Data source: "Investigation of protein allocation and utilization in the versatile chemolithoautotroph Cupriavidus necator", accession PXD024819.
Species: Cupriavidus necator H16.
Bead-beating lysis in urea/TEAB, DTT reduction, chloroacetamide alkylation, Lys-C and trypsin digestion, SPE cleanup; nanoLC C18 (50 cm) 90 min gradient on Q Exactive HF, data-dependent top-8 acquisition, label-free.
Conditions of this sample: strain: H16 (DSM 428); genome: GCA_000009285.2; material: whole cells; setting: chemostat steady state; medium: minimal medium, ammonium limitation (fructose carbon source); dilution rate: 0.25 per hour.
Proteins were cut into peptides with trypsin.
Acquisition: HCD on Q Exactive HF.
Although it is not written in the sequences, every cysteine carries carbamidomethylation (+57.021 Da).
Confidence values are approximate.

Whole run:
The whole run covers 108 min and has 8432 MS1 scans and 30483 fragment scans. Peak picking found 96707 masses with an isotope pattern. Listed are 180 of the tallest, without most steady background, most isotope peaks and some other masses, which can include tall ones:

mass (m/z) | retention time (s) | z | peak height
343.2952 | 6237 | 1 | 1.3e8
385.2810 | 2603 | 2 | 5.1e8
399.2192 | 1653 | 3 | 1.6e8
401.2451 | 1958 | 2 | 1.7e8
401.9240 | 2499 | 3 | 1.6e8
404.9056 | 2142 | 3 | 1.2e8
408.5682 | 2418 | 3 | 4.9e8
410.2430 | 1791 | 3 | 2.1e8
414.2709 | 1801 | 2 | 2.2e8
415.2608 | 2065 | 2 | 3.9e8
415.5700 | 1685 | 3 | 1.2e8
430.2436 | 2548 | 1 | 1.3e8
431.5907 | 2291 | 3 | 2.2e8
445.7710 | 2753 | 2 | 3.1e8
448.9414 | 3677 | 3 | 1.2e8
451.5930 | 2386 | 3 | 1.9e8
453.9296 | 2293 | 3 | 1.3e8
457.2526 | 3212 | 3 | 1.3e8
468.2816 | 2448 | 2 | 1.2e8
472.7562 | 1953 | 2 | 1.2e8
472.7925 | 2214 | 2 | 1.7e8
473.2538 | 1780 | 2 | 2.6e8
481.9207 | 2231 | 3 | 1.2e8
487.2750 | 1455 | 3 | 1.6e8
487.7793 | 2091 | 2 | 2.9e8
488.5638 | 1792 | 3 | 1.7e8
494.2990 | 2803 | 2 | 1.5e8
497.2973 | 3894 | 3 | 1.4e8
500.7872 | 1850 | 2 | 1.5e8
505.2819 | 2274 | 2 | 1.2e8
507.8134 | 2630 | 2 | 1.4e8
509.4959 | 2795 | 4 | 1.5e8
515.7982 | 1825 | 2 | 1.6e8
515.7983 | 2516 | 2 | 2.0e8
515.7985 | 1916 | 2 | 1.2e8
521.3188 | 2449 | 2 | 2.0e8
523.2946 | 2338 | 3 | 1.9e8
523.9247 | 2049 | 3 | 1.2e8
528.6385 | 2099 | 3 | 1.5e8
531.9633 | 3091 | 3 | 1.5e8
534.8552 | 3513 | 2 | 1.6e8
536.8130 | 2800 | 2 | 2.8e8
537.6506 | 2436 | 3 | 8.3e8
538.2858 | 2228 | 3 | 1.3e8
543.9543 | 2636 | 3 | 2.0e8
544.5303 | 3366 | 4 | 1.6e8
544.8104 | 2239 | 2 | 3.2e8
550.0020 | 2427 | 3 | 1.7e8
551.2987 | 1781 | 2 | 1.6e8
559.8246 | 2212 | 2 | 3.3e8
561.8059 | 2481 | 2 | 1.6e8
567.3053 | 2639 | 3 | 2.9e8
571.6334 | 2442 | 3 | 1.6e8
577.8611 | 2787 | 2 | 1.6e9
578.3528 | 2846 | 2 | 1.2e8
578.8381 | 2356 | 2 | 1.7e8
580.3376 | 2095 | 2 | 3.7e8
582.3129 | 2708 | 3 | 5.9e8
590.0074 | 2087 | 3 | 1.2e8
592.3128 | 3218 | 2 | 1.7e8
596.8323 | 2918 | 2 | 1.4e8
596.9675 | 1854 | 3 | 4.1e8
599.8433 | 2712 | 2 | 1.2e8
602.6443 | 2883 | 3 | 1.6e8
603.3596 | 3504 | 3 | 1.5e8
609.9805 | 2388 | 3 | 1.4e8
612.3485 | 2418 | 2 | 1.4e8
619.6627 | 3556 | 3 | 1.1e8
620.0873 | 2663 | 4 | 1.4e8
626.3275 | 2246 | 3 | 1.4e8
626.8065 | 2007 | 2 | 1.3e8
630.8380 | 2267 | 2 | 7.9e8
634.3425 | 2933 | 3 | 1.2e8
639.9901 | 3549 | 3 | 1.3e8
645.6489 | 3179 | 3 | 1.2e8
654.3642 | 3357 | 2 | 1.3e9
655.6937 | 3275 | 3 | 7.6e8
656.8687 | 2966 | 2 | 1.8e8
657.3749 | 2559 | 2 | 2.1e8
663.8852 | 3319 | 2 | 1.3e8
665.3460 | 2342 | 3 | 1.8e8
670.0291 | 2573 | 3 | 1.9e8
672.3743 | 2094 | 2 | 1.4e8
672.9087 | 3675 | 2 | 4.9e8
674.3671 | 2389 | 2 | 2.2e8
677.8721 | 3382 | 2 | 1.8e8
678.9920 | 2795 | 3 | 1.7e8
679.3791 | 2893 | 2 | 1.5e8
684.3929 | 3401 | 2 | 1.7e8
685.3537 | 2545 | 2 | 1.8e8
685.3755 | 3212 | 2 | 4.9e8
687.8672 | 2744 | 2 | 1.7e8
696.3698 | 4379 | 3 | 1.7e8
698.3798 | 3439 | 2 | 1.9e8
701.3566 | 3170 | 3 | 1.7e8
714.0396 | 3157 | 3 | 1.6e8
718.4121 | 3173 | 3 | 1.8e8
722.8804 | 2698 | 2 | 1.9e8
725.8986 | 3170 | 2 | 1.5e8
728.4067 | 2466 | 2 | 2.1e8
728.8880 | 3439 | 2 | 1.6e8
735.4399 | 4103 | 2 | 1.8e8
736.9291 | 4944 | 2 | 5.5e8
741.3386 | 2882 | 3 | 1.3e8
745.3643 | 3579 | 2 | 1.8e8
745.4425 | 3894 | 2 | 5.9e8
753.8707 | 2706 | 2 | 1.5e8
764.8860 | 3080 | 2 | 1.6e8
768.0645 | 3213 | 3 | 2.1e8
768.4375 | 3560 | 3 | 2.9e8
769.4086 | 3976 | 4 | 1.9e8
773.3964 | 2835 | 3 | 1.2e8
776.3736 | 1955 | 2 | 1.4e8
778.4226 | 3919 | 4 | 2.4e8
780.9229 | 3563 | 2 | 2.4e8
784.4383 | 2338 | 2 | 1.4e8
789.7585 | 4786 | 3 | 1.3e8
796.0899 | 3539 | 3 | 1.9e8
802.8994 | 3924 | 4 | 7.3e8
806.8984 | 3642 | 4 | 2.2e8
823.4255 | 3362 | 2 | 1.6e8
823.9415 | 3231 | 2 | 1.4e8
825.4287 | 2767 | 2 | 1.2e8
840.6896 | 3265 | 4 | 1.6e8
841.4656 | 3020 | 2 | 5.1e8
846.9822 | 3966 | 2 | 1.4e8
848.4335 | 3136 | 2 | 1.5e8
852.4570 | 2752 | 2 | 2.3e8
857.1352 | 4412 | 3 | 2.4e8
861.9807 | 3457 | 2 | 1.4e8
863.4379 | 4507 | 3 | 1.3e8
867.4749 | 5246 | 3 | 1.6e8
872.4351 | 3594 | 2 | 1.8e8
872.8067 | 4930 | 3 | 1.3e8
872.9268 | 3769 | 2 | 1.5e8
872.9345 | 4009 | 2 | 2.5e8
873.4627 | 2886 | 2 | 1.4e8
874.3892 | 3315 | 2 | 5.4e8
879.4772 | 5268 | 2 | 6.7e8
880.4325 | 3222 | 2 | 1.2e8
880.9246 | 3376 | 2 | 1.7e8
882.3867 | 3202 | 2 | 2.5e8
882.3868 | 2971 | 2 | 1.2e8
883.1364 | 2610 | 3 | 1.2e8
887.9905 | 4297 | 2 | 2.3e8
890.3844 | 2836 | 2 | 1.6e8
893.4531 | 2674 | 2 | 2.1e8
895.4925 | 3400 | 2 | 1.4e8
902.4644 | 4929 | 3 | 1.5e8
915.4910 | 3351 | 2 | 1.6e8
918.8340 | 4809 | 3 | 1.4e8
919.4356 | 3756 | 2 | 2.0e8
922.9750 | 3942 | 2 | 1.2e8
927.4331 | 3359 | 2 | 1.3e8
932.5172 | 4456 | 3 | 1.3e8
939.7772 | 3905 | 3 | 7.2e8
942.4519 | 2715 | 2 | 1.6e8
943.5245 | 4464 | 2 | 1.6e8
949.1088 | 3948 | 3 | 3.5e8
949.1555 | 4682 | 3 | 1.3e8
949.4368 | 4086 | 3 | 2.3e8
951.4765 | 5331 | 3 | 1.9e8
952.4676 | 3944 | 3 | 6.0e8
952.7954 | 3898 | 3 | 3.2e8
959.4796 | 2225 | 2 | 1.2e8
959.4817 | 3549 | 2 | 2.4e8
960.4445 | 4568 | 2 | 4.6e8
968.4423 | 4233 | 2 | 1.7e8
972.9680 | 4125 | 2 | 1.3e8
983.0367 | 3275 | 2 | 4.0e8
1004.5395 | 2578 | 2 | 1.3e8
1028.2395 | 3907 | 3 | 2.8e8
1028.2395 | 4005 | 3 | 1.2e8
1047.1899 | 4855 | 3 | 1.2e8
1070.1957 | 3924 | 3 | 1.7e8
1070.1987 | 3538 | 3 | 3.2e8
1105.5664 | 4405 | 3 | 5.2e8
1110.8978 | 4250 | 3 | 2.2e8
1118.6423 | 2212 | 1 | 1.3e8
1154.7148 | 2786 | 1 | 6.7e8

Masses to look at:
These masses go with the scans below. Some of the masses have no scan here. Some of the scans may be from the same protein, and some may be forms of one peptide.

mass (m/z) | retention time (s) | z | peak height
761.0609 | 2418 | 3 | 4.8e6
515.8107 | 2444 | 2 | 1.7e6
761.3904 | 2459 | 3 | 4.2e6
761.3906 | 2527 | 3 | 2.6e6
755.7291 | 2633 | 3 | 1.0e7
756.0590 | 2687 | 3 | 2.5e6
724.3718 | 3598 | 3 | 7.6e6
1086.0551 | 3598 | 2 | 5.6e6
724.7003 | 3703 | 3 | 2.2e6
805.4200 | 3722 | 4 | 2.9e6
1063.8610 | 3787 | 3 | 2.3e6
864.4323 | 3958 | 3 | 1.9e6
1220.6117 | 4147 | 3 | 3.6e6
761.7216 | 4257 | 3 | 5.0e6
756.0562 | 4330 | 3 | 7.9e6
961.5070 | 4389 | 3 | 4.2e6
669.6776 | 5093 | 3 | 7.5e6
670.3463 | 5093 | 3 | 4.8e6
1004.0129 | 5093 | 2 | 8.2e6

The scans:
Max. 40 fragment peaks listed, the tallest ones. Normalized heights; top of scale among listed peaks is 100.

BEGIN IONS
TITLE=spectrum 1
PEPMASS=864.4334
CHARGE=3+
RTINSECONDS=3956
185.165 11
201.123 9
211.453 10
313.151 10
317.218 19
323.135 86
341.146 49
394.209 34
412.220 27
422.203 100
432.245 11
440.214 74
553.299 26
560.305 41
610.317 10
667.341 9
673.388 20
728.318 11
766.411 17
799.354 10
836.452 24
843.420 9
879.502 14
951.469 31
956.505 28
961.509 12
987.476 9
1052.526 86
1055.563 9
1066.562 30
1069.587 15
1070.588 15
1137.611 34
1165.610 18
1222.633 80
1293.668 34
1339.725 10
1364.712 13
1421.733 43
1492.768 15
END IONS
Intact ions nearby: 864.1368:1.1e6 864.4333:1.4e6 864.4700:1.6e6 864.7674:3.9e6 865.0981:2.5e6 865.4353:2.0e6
Call: [-17.0265]-QGATVIGTATSEAGAAGITDYLGADGLK
Chance of being right: 99%
Fragment matches:
- 422.203: b5-H2O+
- 1052.526: y10+
- 323.135: b4-H2O+
- 1222.633: y12+
- 440.214: b5+
- 341.146: b4+
- 1421.733: y15+
- 560.305: y6+
- 1293.668: y13+
- 412.220: a5+
- 553.299: b6+
- 836.452: y8+
- 673.388: y7+
- 317.218: y3+
- 1165.610: y11+
- 1492.768: y16+
- 1364.712: y14+
- 432.245: y4+
- 313.151: a4+
- 610.317: b7+
- 201.123: internal-TV

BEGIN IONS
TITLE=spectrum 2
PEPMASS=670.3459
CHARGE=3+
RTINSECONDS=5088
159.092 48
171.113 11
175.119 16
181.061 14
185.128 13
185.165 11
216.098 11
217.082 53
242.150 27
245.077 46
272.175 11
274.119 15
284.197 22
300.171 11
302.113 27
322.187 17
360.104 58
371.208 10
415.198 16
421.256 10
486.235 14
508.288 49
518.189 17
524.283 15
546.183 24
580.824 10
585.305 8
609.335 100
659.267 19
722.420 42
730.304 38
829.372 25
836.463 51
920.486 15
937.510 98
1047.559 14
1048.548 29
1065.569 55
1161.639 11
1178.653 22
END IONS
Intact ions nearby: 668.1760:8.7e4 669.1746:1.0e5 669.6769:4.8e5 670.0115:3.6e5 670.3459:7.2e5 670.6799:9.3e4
Call: DEDWLAVIQTNLTSVFR via the M+2 peak
Chance of being right: 99%
Fragment matches:
- 609.335: y5+
- 937.510: y8+
- 360.104: b3+
- 1065.569: y9+
- 217.082: a2+
- 836.463: y7+
- 508.288: y4+
- 159.092: immonium W
- 245.077: b2+
- 722.420: y6+
- 730.304: b6+
- 1048.548: y9-NH3+
- 242.150: internal-IQ
- 302.113: internal-DW
- 829.372: b7+
- 546.183: b4+
- 284.197: internal-LAV
- 1178.653: y10+
- 659.267: b5+
- 518.189: a4+
- 322.187: y2+
- 415.198: internal-DWL
- 175.119: y1+
- 274.119: internal-DW-CO
- 524.283: y9-H2O++
- 920.486: y8-NH3+
- 1047.559: y9-H2O+
- 486.235: internal-DWLA
- 185.128: internal-LA
- 272.175: internal-WL-CO
- 171.113: internal-AV
- 216.098: internal-TN
- 300.171: internal-WL
- 371.208: internal-WLA
- 580.824: y10-H2O++
- 421.256: y3+

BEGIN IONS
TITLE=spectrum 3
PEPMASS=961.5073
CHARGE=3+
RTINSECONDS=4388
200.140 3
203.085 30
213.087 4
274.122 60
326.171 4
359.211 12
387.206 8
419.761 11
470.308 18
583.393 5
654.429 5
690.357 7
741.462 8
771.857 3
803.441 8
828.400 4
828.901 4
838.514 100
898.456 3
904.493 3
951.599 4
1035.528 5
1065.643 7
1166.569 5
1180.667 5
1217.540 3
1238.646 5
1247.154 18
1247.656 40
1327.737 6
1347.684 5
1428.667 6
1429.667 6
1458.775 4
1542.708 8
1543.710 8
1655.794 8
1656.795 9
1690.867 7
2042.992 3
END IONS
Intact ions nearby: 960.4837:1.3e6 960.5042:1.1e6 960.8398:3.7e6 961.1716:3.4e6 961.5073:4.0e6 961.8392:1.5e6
Call: AMAIPDLLGGHITMMFDNLPSALPVVR via the M+3 peak
Chance of being right: 99%
Fragment matches:
- 838.514: y8+
- 274.122: b3+
- 1247.656: y23++ isotope
- 203.085: b2+
- 1247.154: y23++
- 470.308: y4+
- 359.211: a4+
- 419.761: y8++
- 387.206: b4+
- 741.462: y7+
- 1065.643: y10+
- 1690.867: y15+
- 1327.737: y12+
- 654.429: y6+
- 1238.646: y23-NH3++
- 583.393: y5+
- 1180.667: y11+
- 951.599: y9+
- 326.171: internal-IPD
- 1458.775: y13+
- 213.087: internal-PD

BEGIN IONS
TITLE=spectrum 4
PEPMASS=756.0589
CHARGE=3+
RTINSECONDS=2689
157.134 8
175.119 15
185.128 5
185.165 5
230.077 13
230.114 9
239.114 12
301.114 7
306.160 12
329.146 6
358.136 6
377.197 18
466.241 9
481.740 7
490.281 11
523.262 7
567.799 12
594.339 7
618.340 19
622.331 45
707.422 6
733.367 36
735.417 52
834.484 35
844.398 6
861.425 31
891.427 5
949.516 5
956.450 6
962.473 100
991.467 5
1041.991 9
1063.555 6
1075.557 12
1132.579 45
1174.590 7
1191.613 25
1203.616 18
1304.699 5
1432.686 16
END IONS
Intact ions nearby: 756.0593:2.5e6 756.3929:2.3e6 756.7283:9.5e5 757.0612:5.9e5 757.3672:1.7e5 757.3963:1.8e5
Call: THGGIGVLVN[+0.9840]NAGITQDQLAMR
Chance of being right: 90%
Other contenders: THGGIGVLVNN[+0.9840]AGITQDQLAMR (prob. 10%)
The peaks do not settle the modification site.
Fragment matches, assuming the first:
- 962.473: y8+
- 735.417: b8+
- 1132.579: y10+
- 622.331: b7+
- 733.367: y6+
- 834.484: b9+
- 861.425: y7+
- 1191.613: b13+
- 618.340: y5+
- 1203.616: y11+
- 377.197: y3+
- 1432.686: y13+
- 175.119: y1+
- 230.077: internal-N[+0.9840]N
- 306.160: y2+
- 567.799: b12++
- 1075.557: y9+
- 239.114: b2+
- 490.281: y4+
- 466.241: b5+
- 230.114: internal-TQ
- 157.134: internal-LA-CO
- 523.262: b6+
- 301.114: internal-N[+0.9840]NA
- 481.740: y8++
- 594.339: a7+
- 1174.590: b13-NH3+
- 329.146: internal-VN[+0.9840]N
- 358.136: internal-N[+0.9840]NAG
- 707.422: a8+
- 844.398: y7-NH3+
- 1063.555: b11+
- 1304.699: b14+
- 185.128: internal-LA
- 949.516: b10+

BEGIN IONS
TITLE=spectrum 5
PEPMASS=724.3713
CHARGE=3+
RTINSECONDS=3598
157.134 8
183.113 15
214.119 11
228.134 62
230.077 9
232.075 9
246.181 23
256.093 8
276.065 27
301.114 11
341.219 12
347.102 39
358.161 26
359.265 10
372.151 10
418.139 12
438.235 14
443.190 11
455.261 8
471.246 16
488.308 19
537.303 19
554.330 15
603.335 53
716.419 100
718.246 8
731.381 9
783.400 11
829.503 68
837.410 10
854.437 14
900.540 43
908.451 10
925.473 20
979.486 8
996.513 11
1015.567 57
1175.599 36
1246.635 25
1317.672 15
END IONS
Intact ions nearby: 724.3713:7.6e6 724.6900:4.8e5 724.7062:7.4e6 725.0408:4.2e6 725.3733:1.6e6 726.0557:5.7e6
Call: GAVLNVNDAAACDALIDEIVK
Chance of being right: 99%
Fragment matches:
- 716.419: y6+
- 829.503: y7+
- 228.134: b3+
- 1015.567: y9+
- 603.335: y5+
- 900.540: y8+
- 347.102: internal-ACD
- 1175.599: y10+
- 276.065: internal-CD
- 358.161: internal-IDE
- 1246.635: y11+
- 246.181: y2+
- 925.473: b10+
- 488.308: y4+
- 537.303: b6-NH3+
- 471.246: internal-LIDE
- 1317.672: y12+
- 554.330: b6+
- 438.235: b5-NH3+
- 854.437: b9+
- 341.219: b4+
- 418.139: internal-AACD
- 443.190: internal-NVND
- 996.513: b11+
- 301.114: internal-NDA
- 783.400: b8+
- 214.119: internal-NV
- 908.451: b10-NH3+
- 837.410: b9-NH3+
- 359.265: y3+
- 372.151: internal-NDAA
- 232.075: internal-AC
- 230.077: internal-ND
- 979.486: b11-NH3+
- 455.261: b5+

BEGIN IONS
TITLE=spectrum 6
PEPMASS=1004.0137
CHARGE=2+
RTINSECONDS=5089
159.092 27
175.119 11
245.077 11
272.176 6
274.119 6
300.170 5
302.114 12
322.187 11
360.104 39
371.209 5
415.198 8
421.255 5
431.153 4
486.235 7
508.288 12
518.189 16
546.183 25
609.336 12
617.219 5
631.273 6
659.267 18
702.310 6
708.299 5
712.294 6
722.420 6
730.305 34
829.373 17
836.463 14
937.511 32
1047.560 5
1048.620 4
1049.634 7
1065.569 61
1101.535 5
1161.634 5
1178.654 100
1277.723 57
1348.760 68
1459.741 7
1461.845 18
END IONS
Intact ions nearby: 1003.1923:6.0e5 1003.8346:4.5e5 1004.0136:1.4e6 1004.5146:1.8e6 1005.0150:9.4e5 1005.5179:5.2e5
Call: DEDWLAVIQTNLTSVFR
Chance of being right: 99%
Fragment matches:
- 1178.654: y10+
- 1348.760: y12+
- 1065.569: y9+
- 1277.723: y11+
- 360.104: b3+
- 730.305: b6+
- 937.511: y8+
- 159.092: immonium W
- 546.183: b4+
- 1461.845: y13+
- 659.267: b5+
- 829.373: b7+
- 518.189: a4+
- 836.463: y7+
- 302.114: internal-DW
- 508.288: y4+
- 609.336: y5+
- 322.187: y2+
- 245.077: b2+
- 175.119: y1+
- 415.198: internal-DWL
- 486.235: internal-DWLA
- 631.273: a5+
- 702.310: a6+
- 722.420: y6+
- 274.119: internal-DW-CO
- 272.176: internal-WL-CO
- 712.294: b6-H2O+
- 371.209: internal-WLA
- 300.170: internal-WL
- 1161.634: y10-NH3+
- 421.255: y3+
- 1047.560: y9-H2O+
- 431.153: internal-EDW

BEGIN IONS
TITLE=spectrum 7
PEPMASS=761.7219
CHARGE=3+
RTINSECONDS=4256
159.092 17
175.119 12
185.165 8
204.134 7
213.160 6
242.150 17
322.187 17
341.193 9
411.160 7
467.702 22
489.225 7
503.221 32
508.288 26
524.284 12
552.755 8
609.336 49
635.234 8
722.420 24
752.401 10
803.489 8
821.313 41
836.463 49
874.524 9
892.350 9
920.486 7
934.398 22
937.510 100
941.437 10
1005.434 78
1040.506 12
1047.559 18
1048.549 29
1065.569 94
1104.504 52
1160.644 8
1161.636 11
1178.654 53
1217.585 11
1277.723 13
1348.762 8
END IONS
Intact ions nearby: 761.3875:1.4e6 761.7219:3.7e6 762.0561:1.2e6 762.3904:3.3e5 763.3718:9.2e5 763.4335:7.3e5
Call: M[+15.9949]KDEDWLAVIQTNLTSVFR via the M+1 peak
Chance of being right: 99%
Fragment matches:
- 937.510: y8+
- 1065.569: y9+
- 1005.434: b8+
- 1178.654: y10+
- 1104.504: b9+
- 609.336: y5+
- 836.463: y7+
- 821.313: b6+
- 503.221: b8++
- 1048.549: y9-NH3+
- 508.288: y4+
- 722.420: y6+
- 934.398: b7+
- 467.702: b7++
- 1047.559: y9-H2O+
- 322.187: y2+
- 242.150: internal-IQ
- 159.092: immonium W
- 1277.723: y11+
- 524.284: y9-H2O++
- 175.119: y1+
- 1040.506: b9-CH4SO+
- 1161.636: y10-NH3+
- 1217.585: b10+
- 941.437: b8-CH4SO+
- 552.755: b9++
- 1348.762: y12+
- 635.234: b5+
- 185.165: internal-VI-CO
- 1160.644: y10-H2O+
- 411.160: b6++
- 920.486: y8-NH3+
- 213.160: internal-VI

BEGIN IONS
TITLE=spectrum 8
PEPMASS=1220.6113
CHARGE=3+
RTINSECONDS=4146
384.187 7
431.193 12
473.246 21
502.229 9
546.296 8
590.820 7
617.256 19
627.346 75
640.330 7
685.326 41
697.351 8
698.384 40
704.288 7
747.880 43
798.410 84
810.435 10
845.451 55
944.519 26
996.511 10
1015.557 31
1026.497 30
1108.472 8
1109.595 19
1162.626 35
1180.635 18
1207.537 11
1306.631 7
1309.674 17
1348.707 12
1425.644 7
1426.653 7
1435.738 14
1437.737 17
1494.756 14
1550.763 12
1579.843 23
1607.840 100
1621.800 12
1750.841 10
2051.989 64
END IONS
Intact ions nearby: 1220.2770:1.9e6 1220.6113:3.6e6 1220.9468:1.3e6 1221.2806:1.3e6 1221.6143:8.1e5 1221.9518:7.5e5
Call: RSASAPDIPTLAEQGLPGFEADSWFAVFAPANTPK via the M+1 peak
Chance of being right: 99%
Fragment matches:
- 1607.840: b16+
- 798.410: b8+
- 627.346: y6+
- 2051.989: y19+
- 845.451: y8+
- 747.880: b15++
- 685.326: b7+
- 698.384: y7+
- 1162.626: y11+
- 1015.557: y10+
- 1026.497: y19++
- 944.519: y9+
- 1579.843: a16+
- 473.246: b5+
- 617.256: internal-PGFEAD
- 1109.595: b11+
- 1180.635: b12+
- 1309.674: b13+
- 1437.737: b14+
- 1494.756: b15+
- 1435.738: y13+
- 1621.800: y15+
- 431.193: internal-PGFE
- 1550.763: y14+
- 1348.707: y12+
- 996.511: b10+
- 1750.841: y16+
- 502.229: internal-PGFEA
- 546.296: b11-H2O++
- 384.187: internal-PANT
- 640.330: internal-PTLAEQ
- 590.820: b12++

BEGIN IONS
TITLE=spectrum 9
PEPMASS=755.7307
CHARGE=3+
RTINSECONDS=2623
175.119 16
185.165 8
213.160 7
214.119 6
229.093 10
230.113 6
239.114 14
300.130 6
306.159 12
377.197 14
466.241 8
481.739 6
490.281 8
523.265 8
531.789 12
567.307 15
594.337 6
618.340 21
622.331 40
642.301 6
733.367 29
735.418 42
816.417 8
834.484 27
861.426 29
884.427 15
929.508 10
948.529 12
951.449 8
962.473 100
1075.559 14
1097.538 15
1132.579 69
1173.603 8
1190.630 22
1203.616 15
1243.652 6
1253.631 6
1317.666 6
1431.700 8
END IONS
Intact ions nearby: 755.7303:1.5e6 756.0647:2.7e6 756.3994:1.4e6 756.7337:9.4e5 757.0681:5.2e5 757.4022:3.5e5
Against scan 4, the neutral mass is about 0.98 Da lighter. The peaks in common include scan 4's y5+, y6+, y7+, y8+, y8++, y9+, y10+ and y11+. Shifted by that mass, divided by the ion's charge: scan 4's b10+ to 948.529, b12++ to 567.307, b13+ to 1190.630, y13+ to 1431.700.
Call: THGGIGVLVNNAGITQDQLAMR
Chance of being right: 99%
Fragment matches:
- 962.473: y8+
- 1132.579: y10+
- 735.418: b8+
- 622.331: b7+
- 733.367: y6+
- 861.426: y7+
- 834.484: b9+
- 1190.630: b13+
- 618.340: y5+
- 175.119: y1+
- 1203.616: y11+
- 567.307: b12++
- 1075.559: y9+
- 239.114: b2+
- 377.197: y3+
- 531.789: b11++
- 948.529: b10+
- 306.159: y2+
- 229.093: internal-NN
- 1431.700: y13+
- 466.241: b5+
- 490.281: y4+
- 1173.603: b13-NH3+
- 185.165: internal-VL-CO
- 523.265: b6+
- 213.160: internal-VL
- 230.113: internal-TQ
- 214.119: internal-VN
- 300.130: internal-NNA
- 594.337: a7+
- 481.739: y8++
- 1317.666: y12+

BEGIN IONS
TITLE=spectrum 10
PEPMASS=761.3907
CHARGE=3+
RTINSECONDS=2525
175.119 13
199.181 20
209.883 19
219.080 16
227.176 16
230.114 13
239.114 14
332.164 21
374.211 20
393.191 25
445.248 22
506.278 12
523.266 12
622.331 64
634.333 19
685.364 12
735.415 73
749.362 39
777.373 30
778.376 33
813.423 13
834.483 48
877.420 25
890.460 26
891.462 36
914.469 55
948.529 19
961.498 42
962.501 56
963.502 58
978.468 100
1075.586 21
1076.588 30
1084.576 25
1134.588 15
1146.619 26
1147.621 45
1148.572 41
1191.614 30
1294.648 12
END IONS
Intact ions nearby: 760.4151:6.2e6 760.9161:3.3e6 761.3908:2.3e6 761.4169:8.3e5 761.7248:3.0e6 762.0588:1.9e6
Against scan 4, the neutral mass is about 16.00 Da heavier. Recurring here: scan 4's b2+, b6+, b7+, b8+, b9+, b13+ and y1+. Shifted by that mass: that scan's y3+ to 393.191, y4+ to 506.278, y5+ to 634.333, y6+ to 749.362, y7+ to 877.420.
Call: THGGIGVLVNN[+0.9840]AGITQDQLAM[+15.9949]R
Chance of being right: 90%
Other contenders: THGGIGVLVN[+0.9840]NAGITQDQLAM[+15.9949]R (prob. 5%)
The peaks do not settle the modification site.
Fragment matches, assuming the first:
- 978.468: y8+
- 735.415: b8+
- 622.331: b7+
- 914.469: y8-CH4SO+
- 834.483: b9+
- 1148.572: y10+
- 749.362: y6+
- 1191.614: b13+
- 877.420: y7+
- 393.191: y3+
- 1084.576: y10-CH4SO+
- 332.164: internal-LAM[+15.9949]
- 634.333: y5+
- 948.529: b10+
- 219.080: internal-AM[+15.9949]
- 1134.588: b12+
- 239.114: b2+
- 813.423: y7-CH4SO+
- 230.114: internal-TQ
- 175.119: y1+
- 685.364: y6-CH4SO+
- 506.278: y4+
- 523.266: b6+

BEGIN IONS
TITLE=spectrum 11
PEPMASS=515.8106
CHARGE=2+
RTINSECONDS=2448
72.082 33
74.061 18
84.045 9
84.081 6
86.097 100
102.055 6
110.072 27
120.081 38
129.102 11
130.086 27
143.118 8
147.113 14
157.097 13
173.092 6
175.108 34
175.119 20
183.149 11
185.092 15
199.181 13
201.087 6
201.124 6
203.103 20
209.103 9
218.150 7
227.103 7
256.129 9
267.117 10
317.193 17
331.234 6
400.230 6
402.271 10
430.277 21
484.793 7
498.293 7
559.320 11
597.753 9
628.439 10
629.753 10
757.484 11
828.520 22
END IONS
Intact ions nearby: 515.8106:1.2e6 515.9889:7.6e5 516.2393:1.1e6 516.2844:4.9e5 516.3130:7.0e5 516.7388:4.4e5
Call: TTAELIALAK
Chance of being right: 99%
Fragment matches:
- 86.097: immonium L/I
- 175.108: a2+
- 130.086: y1-NH3+
- 828.520: y8+
- 203.103: b2+
- 74.061: a1+
- 185.092: b2-H2O+
- 147.113: y1+
- 129.102: y1-H2O+
- 757.484: y7+
- 628.439: y6+
- 402.271: y4+
- 256.129: b3-H2O+
- 84.045: immonium E-H2O
- 218.150: y2+
- 173.092: internal-TA
- 201.087: internal-AE
- 102.055: immonium E
- 84.081: immonium K-NH3
- 331.234: y3+
- 201.124: y2-NH3+

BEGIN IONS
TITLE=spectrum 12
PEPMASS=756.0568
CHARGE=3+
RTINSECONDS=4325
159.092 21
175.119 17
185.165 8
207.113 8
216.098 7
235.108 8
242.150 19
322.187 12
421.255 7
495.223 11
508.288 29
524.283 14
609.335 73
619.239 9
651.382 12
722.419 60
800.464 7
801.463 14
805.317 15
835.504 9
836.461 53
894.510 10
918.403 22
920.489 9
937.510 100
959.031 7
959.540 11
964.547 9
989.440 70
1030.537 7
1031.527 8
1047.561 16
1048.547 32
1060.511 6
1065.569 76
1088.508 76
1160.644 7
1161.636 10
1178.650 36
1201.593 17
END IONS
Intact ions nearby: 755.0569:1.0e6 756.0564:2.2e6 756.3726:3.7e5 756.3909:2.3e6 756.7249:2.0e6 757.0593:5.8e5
Relative to scan 6, this peptide measures about 259.14 Da heavier. Recurring here: that scan's y3+, y4+, y5+, y6+, y7+, y8+, y9+ and y10+. Shifted by that mass: that scan's b3+ to 619.239 (b5+ here), b4+ to 805.317 (b6+ here), b5+ to 918.403 (b7+ here), b6+ to 989.440 (b8+ here), b7+ to 1088.508 (b9+ here).
Call: MKDEDWLAVIQTNLTSVFR
Chance of being right: 99%
Fragment matches:
- 937.510: y8+
- 1065.569: y9+
- 1088.508: b9+
- 609.335: y5+
- 989.440: b8+
- 722.419: y6+
- 836.461: y7+
- 1178.650: y10+
- 1048.547: y9-NH3+
- 508.288: y4+
- 918.403: b7+
- 159.092: immonium W
- 242.150: internal-IQ
- 175.119: y1+
- 1201.593: b10+
- 1047.561: y9-H2O+
- 805.317: b6+
- 524.283: y9-H2O++
- 322.187: y2+
- 495.223: b8++
- 1161.636: y10-NH3+
- 920.489: y8-NH3+
- 619.239: b5+
- 1160.644: y10-H2O+
- 421.255: y3+
- 216.098: internal-TN
- 1060.511: a9+

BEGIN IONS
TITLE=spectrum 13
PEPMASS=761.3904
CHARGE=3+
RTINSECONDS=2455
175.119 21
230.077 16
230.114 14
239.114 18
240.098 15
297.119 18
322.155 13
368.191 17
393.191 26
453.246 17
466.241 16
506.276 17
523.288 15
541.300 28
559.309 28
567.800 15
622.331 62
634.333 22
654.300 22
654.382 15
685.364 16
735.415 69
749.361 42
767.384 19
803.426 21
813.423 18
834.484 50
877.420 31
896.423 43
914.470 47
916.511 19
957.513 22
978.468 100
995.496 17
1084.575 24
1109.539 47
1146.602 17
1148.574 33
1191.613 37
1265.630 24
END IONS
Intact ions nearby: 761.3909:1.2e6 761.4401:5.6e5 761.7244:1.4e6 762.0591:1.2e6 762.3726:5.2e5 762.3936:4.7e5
Same precursor as scan 10. The peaks in common include that scan's y1+, y3+, y4+, y5+, y6+, y7+, y8+ and y10+.
Call: THGGIGVLVNN[+0.9840]AGITQDQLAM[+15.9949]R
Chance of being right: 55%
Other contenders: THGGIGVLVN[+0.9840]NAGITQDQLAM[+15.9949]R (prob. 40%)
The peaks do not settle the modification site.
Fragment matches, assuming the first:
- 978.468: y8+
- 735.415: b8+
- 622.331: b7+
- 834.484: b9+
- 914.470: y8-CH4SO+
- 749.361: y6+
- 1191.613: b13+
- 1148.574: y10+
- 877.420: y7+
- 393.191: y3+
- 1084.575: y10-CH4SO+
- 634.333: y5+
- 175.119: y1+
- 813.423: y7-CH4SO+
- 239.114: b2+
- 506.276: y4+
- 230.077: internal-NN[+0.9840]
- 466.241: b5+
- 685.364: y6-CH4SO+
- 567.800: b12++
- 230.114: internal-TQ
- 322.155: y2+

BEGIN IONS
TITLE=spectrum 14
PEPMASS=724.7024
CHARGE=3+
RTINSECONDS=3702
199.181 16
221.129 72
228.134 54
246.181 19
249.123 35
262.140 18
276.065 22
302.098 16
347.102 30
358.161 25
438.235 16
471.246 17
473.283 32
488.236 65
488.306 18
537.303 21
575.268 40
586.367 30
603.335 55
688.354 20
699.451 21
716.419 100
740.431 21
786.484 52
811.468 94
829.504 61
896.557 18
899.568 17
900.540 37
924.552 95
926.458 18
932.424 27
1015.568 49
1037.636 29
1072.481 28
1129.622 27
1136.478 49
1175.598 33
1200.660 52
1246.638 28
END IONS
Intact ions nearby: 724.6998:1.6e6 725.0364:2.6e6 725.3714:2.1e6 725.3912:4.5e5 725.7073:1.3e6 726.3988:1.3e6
Compared with scan 5, the neutral mass is about 0.99 Da heavier. Shared peaks include scan 5's y4+, y5+, y6+, y7+, y8+, y9+, y10+ and y11+. Moved by the same mass: that scan's b10+ to 926.458.
Call: GAVLNVN[+0.9840]DAAACDALIDEIVK
Chance of being right: 60%
Other contenders: GAVLN[+0.9840]VNDAAACDALIDEIVK (prob. 30%)
The peaks do not settle the modification site.
Fragment matches, assuming the first:
- 716.419: y6+
- 829.504: y7+
- 603.335: y5+
- 228.134: b3+
- 1015.568: y9+
- 900.540: y8+
- 1175.598: y10+
- 347.102: internal-ACD
- 1246.638: y11+
- 358.161: internal-IDE
- 537.303: b6-NH3+
- 246.181: y2+
- 926.458: b10+
- 488.306: y4+
- 471.246: internal-LIDE
- 438.235: b5-NH3+
- 302.098: internal-N[+0.9840]DA

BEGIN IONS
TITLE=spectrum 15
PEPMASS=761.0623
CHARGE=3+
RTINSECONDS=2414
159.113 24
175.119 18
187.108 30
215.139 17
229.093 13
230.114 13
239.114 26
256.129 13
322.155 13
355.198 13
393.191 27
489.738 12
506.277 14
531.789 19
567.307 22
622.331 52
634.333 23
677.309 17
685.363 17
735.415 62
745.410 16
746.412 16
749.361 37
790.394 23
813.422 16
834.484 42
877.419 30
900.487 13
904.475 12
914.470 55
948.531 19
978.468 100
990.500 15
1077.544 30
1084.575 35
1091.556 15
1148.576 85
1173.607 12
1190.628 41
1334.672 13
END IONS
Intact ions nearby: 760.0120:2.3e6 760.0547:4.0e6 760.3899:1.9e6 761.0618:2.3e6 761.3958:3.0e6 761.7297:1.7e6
Relative to scan 10, this peptide measures about 0.99 Da lighter. Recurring here: that scan's y1+, y3+, y4+, y5+, y6+, y7+, y8+ and y10+. Moved by the same mass: scan 10's b13+ to 1190.628.
Call: THGGIGVLVNNAGITQDQLAM[+15.9949]R
Chance of being right: 99%
Fragment matches:
- 978.468: y8+
- 1148.576: y10+
- 735.415: b8+
- 914.470: y8-CH4SO+
- 622.331: b7+
- 834.484: b9+
- 1190.628: b13+
- 749.361: y6+
- 1084.575: y10-CH4SO+
- 877.419: y7+
- 393.191: y3+
- 239.114: b2+
- 634.333: y5+
- 567.307: b12++
- 948.531: b10+
- 531.789: b11++
- 175.119: y1+
- 215.139: internal-IT
- 685.363: y6-CH4SO+
- 813.422: y7-CH4SO+
- 1091.556: y9+
- 506.277: y4+
- 229.093: internal-NN
- 322.155: y2+
- 230.114: internal-TQ
- 1173.607: b13-NH3+
- 489.738: y8++

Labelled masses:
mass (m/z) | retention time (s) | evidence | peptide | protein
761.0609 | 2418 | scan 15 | THGGIGVLVNNAGITQDQLAM[+15.9949]R | fabG
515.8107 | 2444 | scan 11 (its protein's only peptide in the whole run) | TTAELIALAK | Probable extra-cytoplasmic solute receptor (Q0JZR9) (rests on one peptide)
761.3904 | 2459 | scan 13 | THGGIGVLVNN[+0.9840]AGITQDQLAM[+15.9949]R (site uncertain) | fabG
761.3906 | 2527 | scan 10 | THGGIGVLVNN[+0.9840]AGITQDQLAM[+15.9949]R (site uncertain) | fabG
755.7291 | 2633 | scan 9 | THGGIGVLVNNAGITQDQLAMR | fabG
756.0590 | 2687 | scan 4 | THGGIGVLVN[+0.9840]NAGITQDQLAMR (site uncertain) | fabG
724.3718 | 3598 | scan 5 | GAVLNVNDAAACDALIDEIVK | fabG
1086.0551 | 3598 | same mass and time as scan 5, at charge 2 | GAVLNVNDAAACDALIDEIVK | fabG
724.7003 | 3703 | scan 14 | GAVLNVN[+0.9840]DAAACDALIDEIVK (site uncertain) | fabG
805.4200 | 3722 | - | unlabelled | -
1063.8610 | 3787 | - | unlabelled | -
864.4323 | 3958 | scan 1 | [-17.0265]-QGATVIGTATSEAGAAGITDYLGADGLK | fabG
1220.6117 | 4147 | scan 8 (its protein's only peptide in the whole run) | RSASAPDIPTLAEQGLPGFEADSWFAVFAPANTPK via the M+1 peak | Probable extra-cytoplasmic solute receptor (Q0JZR9) (rests on one peptide)
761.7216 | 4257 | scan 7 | M[+15.9949]KDEDWLAVIQTNLTSVFR via the M+1 peak | fabG
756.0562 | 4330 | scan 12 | MKDEDWLAVIQTNLTSVFR | fabG
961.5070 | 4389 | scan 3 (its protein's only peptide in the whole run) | AMAIPDLLGGHITMMFDNLPSALPVVR via the M+3 peak | Probable extra-cytoplasmic solute receptor (Q0JZR9) (rests on one peptide)
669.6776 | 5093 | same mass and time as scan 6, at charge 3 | DEDWLAVIQTNLTSVFR | fabG
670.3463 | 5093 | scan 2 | DEDWLAVIQTNLTSVFR via the M+2 peak | fabG
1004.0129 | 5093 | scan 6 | DEDWLAVIQTNLTSVFR | fabG

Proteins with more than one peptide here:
- Scans 1, 2, 4, 5, 6, 7, 9, 10, 12, 13, 14 and 15: 5 peptides of 3-oxoacyl-[acyl-carrier-protein] reductase (fabG, Q0K8M1). These scans cover residues 30-57 and 60-121 of its 249 residues.
- Scans 3, 8 and 11: 3 peptides of Probable extra-cytoplasmic solute receptor (H16_B1973, Q0JZR9). These scans cover residues 139-148, 189-215 and 229-263 of its 324 residues.